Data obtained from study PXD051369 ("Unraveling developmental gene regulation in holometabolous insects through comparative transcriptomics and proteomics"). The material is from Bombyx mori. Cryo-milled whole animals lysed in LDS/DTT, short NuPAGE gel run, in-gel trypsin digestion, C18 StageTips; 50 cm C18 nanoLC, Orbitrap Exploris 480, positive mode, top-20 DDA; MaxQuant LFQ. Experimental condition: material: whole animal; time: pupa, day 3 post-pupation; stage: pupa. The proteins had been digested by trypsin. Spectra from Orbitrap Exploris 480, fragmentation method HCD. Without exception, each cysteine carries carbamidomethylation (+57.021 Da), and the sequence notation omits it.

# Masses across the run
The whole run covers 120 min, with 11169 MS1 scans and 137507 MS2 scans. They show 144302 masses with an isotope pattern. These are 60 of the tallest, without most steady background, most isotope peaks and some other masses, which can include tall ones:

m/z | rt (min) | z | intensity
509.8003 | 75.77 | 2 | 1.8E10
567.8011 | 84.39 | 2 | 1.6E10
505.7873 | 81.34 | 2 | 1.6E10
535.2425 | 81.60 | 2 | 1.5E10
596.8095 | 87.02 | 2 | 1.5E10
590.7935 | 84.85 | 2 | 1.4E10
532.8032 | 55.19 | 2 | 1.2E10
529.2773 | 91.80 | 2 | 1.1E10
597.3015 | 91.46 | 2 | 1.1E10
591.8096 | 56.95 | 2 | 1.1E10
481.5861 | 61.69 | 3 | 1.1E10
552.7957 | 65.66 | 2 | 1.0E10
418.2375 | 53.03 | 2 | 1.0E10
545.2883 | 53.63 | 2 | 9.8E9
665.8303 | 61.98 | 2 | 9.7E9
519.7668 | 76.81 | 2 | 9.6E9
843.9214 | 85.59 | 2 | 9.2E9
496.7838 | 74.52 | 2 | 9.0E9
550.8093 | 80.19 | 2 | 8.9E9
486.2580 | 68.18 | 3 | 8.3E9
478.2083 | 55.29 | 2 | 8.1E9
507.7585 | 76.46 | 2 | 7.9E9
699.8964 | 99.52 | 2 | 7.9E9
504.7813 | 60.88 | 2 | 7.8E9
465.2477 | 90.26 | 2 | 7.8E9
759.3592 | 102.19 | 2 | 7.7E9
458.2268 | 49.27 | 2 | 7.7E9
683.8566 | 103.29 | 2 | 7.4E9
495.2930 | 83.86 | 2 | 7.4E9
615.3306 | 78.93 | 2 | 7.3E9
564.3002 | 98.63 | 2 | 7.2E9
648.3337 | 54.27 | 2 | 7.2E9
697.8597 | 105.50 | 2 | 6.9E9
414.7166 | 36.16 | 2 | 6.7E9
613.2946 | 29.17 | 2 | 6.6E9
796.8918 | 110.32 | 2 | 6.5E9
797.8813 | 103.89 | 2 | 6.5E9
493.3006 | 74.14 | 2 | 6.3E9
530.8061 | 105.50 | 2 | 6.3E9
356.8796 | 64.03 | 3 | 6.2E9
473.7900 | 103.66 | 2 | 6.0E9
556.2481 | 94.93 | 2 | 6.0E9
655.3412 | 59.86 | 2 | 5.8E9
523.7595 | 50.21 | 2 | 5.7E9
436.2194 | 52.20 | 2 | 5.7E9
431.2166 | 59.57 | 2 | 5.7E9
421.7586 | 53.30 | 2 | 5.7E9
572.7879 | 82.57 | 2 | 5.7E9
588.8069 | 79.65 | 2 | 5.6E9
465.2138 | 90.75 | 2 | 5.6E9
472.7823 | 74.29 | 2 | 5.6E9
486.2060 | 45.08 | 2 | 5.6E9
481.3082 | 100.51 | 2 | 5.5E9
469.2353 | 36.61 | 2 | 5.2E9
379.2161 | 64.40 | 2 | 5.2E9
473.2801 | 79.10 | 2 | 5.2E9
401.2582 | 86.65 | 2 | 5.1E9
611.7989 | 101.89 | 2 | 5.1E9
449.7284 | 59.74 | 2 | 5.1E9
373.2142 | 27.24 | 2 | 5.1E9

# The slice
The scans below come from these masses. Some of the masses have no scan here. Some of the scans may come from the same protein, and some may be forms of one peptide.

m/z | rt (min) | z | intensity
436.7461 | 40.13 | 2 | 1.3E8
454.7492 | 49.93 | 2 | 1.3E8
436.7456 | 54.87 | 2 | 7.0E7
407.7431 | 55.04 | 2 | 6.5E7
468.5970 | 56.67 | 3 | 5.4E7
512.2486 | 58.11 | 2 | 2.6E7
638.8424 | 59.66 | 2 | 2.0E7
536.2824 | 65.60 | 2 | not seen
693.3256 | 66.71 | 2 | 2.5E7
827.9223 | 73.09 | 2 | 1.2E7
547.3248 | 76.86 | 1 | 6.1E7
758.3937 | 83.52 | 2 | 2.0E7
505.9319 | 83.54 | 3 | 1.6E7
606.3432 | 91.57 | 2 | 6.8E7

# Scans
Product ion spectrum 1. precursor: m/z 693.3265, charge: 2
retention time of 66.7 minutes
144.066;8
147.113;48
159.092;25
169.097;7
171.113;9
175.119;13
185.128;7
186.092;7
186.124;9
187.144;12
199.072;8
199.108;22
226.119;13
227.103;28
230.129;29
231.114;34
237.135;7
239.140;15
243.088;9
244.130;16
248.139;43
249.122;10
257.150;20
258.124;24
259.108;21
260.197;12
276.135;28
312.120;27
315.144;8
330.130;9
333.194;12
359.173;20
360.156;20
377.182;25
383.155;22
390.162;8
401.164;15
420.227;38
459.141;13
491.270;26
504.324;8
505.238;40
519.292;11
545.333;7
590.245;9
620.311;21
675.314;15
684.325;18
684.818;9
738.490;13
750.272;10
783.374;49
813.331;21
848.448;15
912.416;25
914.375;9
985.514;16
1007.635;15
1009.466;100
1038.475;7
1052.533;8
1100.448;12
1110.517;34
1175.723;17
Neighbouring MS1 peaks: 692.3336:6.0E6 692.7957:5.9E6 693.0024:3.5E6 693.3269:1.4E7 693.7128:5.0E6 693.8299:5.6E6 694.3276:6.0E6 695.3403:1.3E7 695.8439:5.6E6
Suggested sequence: QFTPEYEACLK
Estimated probability: 99%
Protein: Division abnormally delayed protein (A0A8R2AKS2)
Labelled peaks: y1 147.113, internal-TP-CO 171.113, internal-TP 199.108, internal-PE 227.103, internal-FT-H2O 231.114, a2 248.139, internal-FT 249.122, b2-H2O 258.124, b2-NH3 259.108, y2 260.197, b2 276.135, b3-H2O 359.173, b3-NH3 360.156, b3 377.182, y3 420.227, y4 491.270, y8^2+ 505.238, internal-PEYEA 590.245, y5 620.311, precursor-H2O^2+ 684.325, precursor-NH3^2+ 684.818, y6 783.374, y7 912.416, y8 1009.466, y9 1110.517

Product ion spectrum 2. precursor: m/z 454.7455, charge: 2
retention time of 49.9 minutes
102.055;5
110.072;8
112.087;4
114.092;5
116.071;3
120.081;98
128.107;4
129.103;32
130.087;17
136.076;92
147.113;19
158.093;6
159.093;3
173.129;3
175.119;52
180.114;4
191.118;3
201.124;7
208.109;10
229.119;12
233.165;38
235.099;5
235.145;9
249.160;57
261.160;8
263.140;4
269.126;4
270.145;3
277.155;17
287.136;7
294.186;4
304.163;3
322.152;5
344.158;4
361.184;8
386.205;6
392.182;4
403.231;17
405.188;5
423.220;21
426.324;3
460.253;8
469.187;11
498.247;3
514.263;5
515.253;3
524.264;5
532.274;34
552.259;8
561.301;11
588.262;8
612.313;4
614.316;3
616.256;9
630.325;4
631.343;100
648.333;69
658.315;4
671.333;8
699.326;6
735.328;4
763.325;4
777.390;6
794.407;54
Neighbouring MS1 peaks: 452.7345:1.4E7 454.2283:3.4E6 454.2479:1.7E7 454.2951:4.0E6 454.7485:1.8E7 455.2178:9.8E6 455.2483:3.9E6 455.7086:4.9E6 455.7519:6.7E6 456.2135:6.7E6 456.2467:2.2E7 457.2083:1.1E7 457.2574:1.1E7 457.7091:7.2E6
Suggested sequence: LFSTVADR
Estimated probability: 90%
Protein: Division abnormally delayed protein (A0A8R2AKS2)
Labelled peaks: imm R-NH3 112.087, imm F 120.081, y1-NH3 158.093, y1 175.119, a2 233.165, b2 261.160, y3-NH3 344.158, y3 361.184, y4 460.253, y5 561.301, y6-H2O 630.325, y6 648.333, y7-H2O 777.390

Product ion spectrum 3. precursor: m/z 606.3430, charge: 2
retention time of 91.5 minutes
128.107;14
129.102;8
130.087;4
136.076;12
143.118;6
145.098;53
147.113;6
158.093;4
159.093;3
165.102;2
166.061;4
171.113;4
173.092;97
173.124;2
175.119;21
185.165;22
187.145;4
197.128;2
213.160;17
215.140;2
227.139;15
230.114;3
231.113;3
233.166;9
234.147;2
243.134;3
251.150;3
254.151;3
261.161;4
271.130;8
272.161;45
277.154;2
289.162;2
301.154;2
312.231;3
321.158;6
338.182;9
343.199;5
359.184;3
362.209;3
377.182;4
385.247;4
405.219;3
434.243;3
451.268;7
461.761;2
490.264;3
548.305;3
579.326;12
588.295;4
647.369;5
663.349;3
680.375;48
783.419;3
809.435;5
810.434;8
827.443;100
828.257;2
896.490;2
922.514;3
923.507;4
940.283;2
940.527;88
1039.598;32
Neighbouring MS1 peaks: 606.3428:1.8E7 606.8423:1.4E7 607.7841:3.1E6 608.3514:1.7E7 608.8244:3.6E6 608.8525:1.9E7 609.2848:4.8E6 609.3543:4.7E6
Suggested sequence: TAVLFTQLYR
Estimated probability: 99%
Protein: Division abnormally delayed protein (A0A8R2AKS2)
Labelled peaks: imm Y 136.076, internal-AV-CO 143.118, a2 145.098, y1-NH3 158.093, internal-AV 171.113, b2 173.092, y1 175.119, internal-VL-CO 185.165, internal-VL 213.160, internal-TQ 230.114, internal-LF-CO 233.166, b3-H2O 254.151, internal-LF 261.161, b3 272.161, internal-LY 277.154, y2-NH3 321.158, y2 338.182, internal-TQL 343.199, internal-LFT 362.209, internal-FTQ 377.182, b4 385.247, y6-H2O^2+ 405.219, y3-NH3 434.243, y3 451.268, y7-H2O^2+ 461.761, internal-LFTQ 490.264, y4 579.326, y5-NH3 663.349, y5 680.375, y6-H2O 809.435, y6 827.443, y7-H2O 922.514, y7-NH3 923.507, y7 940.527, y8 1039.598

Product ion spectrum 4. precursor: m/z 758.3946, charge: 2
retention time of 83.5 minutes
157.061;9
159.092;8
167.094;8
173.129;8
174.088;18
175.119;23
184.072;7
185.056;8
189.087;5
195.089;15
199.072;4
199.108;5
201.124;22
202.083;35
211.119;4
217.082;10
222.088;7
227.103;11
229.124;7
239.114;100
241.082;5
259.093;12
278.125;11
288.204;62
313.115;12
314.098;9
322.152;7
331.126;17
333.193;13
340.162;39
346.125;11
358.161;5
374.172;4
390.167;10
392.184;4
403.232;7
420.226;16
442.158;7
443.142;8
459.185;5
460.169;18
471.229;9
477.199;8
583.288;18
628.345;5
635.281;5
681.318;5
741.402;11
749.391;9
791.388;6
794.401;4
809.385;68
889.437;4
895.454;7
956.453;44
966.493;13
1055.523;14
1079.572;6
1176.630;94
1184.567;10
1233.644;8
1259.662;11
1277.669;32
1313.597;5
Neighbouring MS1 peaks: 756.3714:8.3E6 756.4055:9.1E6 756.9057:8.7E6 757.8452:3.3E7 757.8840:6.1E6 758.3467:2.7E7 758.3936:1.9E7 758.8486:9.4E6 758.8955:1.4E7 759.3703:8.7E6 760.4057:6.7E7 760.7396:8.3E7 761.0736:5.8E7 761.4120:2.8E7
Suggested sequence: THTPLATLYDDIR
Estimated probability: 99%
Protein: Division abnormally delayed protein (A0A8R2AKS2)
Labelled peaks: y1 175.119, internal-TP 199.108, a2 211.119, b2 239.114, y2 288.204, b3-H2O 322.152, b3 340.162, internal-LYD 392.184, y3 403.232, y5 681.318, precursor-H2O^2+ 749.391, y6 794.401, y7 895.454, y8 966.493, y9 1079.572, y10 1176.630, y11-H2O 1259.662, y11 1277.669
Probably mixed in: NSEEVFPEYSWK (2+, m/z 757.84): b2 202.083, b3 331.126, y2 333.193, y3 420.226, b4 460.169, y4 583.288, y6 809.385, y7 956.453, y8 1055.523, y9 1184.567

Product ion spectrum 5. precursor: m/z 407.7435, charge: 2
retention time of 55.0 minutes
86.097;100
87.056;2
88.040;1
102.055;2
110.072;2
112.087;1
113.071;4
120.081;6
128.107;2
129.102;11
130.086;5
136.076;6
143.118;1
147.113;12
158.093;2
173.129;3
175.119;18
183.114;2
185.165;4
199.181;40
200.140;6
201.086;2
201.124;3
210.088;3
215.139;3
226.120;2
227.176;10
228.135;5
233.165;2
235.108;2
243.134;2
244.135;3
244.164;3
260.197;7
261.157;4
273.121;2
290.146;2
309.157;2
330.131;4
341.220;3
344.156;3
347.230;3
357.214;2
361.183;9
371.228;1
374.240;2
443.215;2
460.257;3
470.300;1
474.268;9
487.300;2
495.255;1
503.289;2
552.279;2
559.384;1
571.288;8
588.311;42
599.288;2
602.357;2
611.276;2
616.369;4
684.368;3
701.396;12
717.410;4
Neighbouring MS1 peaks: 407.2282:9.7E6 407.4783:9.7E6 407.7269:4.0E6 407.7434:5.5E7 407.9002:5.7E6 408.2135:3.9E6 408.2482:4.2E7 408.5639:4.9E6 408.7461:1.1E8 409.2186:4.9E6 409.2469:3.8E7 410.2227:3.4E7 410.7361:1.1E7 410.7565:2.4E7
Suggested sequence: LLNIADR
Estimated probability: 65%
Alternative assignments: ILNIADR (30%)
Mass alone cannot separate the I and L versions.
Protein: Division abnormally delayed protein (A0A8R2AKS2)
Labelled peaks (top candidate): imm L/I 86.097, imm N 87.056, imm D 88.040, imm R-NH3 112.087, y1-NH3 158.093, y1 175.119, a2 199.181, internal-LN-CO 200.140, b2 227.176, internal-LN 228.135, y2-NH3 273.121, y2 290.146, b3 341.220, y3-NH3 344.156, y3 361.183, y4 474.268, y5-NH3 571.288, y5 588.311, y6-NH3 684.368, y6 701.396

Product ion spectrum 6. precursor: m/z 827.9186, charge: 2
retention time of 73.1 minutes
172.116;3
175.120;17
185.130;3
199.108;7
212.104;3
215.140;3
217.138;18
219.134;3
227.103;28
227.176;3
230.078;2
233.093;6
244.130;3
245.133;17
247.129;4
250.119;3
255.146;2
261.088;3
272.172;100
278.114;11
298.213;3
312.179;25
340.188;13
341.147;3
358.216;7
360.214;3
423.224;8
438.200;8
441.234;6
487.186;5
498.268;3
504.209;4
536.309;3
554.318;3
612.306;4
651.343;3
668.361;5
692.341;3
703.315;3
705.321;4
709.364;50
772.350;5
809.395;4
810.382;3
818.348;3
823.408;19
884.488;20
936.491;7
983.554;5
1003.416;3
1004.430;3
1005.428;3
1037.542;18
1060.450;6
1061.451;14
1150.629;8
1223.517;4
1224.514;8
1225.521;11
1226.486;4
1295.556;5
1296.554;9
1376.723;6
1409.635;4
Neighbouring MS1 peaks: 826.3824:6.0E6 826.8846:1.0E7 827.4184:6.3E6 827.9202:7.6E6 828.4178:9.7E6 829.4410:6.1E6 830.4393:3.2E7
Suggested sequence: YNPEITLNPPQDPR picked at isotope +1
Estimated probability: 99%
Protein: Division abnormally delayed protein (A0A8R2AKS2)
Labelled peaks: y1 175.120, internal-PE-CO 199.108, internal-NP 212.104, internal-IT 215.140, internal-PE 227.103, a2 250.119, y2-NH3 255.146, b2-NH3 261.088, y2 272.172, b2 278.114, internal-PEI 340.188, internal-NPE 341.147, internal-PPQD 438.200, internal-PEIT 441.234, b4-NH3 487.186, b4 504.209, internal-PEITL 554.318, y5 612.306, internal-PEITLN 668.361, y6-NH3 692.341, y6 709.364, y7 823.408, y8 936.491, y9 1037.542, y10 1150.629, y12 1376.723

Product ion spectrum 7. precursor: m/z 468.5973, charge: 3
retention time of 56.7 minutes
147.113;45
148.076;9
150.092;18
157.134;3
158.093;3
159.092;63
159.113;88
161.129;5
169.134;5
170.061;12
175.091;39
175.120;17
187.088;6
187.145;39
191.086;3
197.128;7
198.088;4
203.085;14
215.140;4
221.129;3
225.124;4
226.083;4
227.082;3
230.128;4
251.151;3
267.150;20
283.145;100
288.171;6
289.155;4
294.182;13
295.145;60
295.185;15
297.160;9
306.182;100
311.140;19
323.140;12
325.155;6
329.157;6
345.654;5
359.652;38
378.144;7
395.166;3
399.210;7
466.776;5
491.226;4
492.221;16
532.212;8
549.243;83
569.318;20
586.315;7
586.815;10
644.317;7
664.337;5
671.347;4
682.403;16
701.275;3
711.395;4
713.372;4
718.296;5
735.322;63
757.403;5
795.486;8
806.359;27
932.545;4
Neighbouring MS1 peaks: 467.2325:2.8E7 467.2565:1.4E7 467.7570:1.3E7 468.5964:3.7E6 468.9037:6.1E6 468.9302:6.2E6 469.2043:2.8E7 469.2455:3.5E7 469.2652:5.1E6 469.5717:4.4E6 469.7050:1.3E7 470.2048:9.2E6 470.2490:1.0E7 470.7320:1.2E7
Suggested sequence: TLQEHLLGLSHR
Estimated probability: 90%
Protein: Division abnormally delayed protein (A0A8R2AKS2)
Labelled peaks: y1-NH3 158.093, y1 175.120, a2 187.145, b2-H2O 197.128, b2 215.140, y3 399.210, y8^2+ 466.776, y5 569.318, y10-NH3^2+ 586.815, y6 682.403, y7 795.486, y8 932.545

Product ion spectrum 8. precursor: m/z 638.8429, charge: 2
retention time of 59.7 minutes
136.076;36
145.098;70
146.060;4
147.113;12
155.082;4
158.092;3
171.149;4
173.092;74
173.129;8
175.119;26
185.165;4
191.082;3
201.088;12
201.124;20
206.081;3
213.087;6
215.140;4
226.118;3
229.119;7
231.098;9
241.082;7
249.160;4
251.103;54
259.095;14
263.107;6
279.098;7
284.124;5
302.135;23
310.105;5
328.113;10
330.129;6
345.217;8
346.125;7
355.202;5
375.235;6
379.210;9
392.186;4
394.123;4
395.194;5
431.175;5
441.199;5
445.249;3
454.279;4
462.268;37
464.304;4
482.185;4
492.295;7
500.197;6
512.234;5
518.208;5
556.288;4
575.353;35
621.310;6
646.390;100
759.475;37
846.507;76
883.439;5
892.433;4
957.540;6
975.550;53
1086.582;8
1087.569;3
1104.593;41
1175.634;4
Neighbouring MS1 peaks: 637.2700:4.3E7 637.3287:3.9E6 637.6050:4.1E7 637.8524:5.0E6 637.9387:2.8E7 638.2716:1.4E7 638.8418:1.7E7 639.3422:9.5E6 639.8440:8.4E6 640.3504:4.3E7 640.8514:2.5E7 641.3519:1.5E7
Suggested sequence: TAEESIAISTVR
Estimated probability: 99%
Protein: Division abnormally delayed protein (A0A8R2AKS2)
Labelled peaks: a2 145.098, b2-H2O 155.082, y1-NH3 158.092, b2 173.092, internal-SI-CO 173.129, y1 175.119, internal-AE 201.088, internal-SI 201.124, internal-EE-CO 231.098, internal-EE-H2O 241.082, internal-EE 259.095, b3-H2O 284.124, b3 302.135, internal-EES-H2O 328.113, internal-AEE 330.129, internal-EES 346.125, y3 375.235, b4 431.175, y4 462.268, b5-H2O 500.197, b5 518.208, y5 575.353, y6 646.390, y7 759.475, y8 846.507, y9-H2O 957.540, y9 975.550, y10-H2O 1086.582, y10-NH3 1087.569, y10 1104.593, y11 1175.634

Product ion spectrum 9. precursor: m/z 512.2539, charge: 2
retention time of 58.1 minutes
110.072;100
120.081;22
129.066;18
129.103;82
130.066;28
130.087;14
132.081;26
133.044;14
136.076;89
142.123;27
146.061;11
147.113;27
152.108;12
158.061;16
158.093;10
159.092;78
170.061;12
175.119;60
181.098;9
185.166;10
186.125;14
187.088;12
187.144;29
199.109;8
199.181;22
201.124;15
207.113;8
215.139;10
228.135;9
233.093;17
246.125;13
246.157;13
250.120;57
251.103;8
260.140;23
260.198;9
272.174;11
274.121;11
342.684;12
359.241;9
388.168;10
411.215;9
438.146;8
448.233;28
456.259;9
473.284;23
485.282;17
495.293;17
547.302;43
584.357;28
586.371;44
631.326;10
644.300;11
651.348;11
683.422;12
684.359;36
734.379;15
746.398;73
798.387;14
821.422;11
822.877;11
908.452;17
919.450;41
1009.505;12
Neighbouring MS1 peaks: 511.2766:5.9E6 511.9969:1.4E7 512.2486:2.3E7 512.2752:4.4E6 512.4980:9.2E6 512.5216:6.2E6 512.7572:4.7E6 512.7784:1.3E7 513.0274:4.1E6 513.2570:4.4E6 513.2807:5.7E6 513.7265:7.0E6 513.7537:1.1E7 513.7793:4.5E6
Suggested sequence: NYCLNIAR
Estimated probability: 90%
Protein: Division abnormally delayed protein (A0A8R2AKS2)
Labelled peaks: imm C(cam) 133.044, imm Y 136.076, y1-NH3 158.093, y1 175.119, y2 246.157, a2 250.120, y3 359.241, internal-CLN 388.168, b3 438.146, y4-NH3 456.259, y4 473.284, y5 586.371, y6 746.398
Probably mixed in: LTWGDGKDYTSHHVSWR (4+, m/z 512.00): b2 215.139, y3 448.233, y4 547.302, y5 684.359, y6 821.422, y7 908.452, y8 1009.505

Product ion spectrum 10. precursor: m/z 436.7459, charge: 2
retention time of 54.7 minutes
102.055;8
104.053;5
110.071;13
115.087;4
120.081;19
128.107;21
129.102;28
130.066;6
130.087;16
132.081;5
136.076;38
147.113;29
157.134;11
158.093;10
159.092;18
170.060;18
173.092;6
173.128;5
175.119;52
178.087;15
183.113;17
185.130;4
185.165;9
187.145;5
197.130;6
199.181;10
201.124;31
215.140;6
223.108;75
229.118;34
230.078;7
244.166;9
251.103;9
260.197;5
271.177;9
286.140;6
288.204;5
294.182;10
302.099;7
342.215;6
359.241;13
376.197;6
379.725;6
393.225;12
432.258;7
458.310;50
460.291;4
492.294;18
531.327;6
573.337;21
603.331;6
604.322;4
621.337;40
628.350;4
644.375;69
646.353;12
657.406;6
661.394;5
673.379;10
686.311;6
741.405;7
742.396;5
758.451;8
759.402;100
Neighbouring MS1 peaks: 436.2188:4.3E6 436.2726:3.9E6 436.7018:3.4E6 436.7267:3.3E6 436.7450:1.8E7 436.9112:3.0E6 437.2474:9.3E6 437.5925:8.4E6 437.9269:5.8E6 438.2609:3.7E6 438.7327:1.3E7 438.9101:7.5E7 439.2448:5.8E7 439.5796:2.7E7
Suggested sequence: IDADVALR
Estimated probability: 99%
Protein: Division abnormally delayed protein (A0A8R2AKS2)
Labelled peaks: y1-NH3 158.093, y1 175.119, a2 201.124, b2 229.118, y2-NH3 271.177, internal-ADV 286.140, y2 288.204, internal-DAD 302.099, y3-NH3 342.215, y3 359.241, y4 458.310, y5 573.337, y6 644.375, y7 759.402

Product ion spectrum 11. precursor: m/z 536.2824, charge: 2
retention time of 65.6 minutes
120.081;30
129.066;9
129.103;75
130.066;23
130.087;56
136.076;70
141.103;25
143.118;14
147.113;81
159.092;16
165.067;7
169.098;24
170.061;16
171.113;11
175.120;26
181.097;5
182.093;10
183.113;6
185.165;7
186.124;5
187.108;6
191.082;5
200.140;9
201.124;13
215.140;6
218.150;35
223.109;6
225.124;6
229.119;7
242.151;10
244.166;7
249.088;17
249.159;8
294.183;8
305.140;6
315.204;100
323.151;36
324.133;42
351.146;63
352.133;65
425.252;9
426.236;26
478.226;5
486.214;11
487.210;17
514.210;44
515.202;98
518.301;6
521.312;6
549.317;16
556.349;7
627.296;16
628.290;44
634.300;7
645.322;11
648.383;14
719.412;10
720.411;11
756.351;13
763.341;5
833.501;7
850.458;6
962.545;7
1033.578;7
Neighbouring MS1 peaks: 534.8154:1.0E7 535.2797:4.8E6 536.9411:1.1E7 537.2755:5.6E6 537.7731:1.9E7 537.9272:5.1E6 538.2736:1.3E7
Suggested sequence: no confident match

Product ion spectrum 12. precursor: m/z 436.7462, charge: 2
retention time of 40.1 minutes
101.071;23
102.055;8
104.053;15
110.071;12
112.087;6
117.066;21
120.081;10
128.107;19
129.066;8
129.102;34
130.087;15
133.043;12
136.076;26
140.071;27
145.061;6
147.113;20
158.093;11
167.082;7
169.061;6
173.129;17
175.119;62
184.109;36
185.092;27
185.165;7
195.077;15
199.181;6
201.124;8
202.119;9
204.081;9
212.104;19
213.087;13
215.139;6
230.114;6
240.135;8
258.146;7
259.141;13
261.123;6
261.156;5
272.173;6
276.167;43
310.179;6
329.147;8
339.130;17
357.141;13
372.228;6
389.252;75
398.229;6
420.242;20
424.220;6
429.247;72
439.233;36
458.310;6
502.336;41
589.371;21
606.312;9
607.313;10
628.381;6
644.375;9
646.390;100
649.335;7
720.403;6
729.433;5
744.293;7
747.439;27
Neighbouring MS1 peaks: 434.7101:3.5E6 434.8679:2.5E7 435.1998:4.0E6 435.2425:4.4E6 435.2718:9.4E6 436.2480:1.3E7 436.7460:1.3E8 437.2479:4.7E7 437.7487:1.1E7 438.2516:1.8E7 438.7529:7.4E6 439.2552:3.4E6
The same precursor as scan 10, but 15 min earlier. The peaks in common include scan 10's y1, y4 and y6.
Suggested sequence: IDADVALR
Estimated probability: 90%
Protein: Division abnormally delayed protein (A0A8R2AKS2)
Labelled peaks: imm R-NH3 112.087, y1-NH3 158.093, y1 175.119, a2 201.124, y4 458.310, y6 644.375

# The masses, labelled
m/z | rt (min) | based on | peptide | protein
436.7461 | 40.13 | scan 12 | IDADVALR | Division abnormally delayed protein (A0A8R2AKS2)
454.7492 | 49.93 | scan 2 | LFSTVADR | Division abnormally delayed protein (A0A8R2AKS2)
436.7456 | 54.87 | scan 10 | IDADVALR | Division abnormally delayed protein (A0A8R2AKS2)
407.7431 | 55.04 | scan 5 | LLNIADR (I or L uncertain) | Division abnormally delayed protein (A0A8R2AKS2)
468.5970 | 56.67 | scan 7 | TLQEHLLGLSHR | Division abnormally delayed protein (A0A8R2AKS2)
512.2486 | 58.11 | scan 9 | NYCLNIAR | Division abnormally delayed protein (A0A8R2AKS2)
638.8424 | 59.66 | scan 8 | TAEESIAISTVR | Division abnormally delayed protein (A0A8R2AKS2)
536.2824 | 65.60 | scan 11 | not assigned | -
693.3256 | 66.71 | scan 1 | QFTPEYEACLK | Division abnormally delayed protein (A0A8R2AKS2)
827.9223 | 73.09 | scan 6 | YNPEITLNPPQDPR picked at isotope +1 | Division abnormally delayed protein (A0A8R2AKS2)
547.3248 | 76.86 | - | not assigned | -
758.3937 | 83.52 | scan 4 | THTPLATLYDDIR | Division abnormally delayed protein (A0A8R2AKS2)
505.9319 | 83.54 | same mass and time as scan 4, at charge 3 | THTPLATLYDDIR | Division abnormally delayed protein (A0A8R2AKS2)
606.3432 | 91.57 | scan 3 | TAVLFTQLYR | Division abnormally delayed protein (A0A8R2AKS2)

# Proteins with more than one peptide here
- Scans 1, 2, 3, 4, 5, 6, 7, 8, 9, 10 and 12: 10 peptides of Division abnormally delayed protein (A0A8R2AKS2). These scans cover residues 68-79, 90-101, 106-115, 121-133, 183-193, 271-278, 305-312, 387-394 and 433-453 of its 563 residues.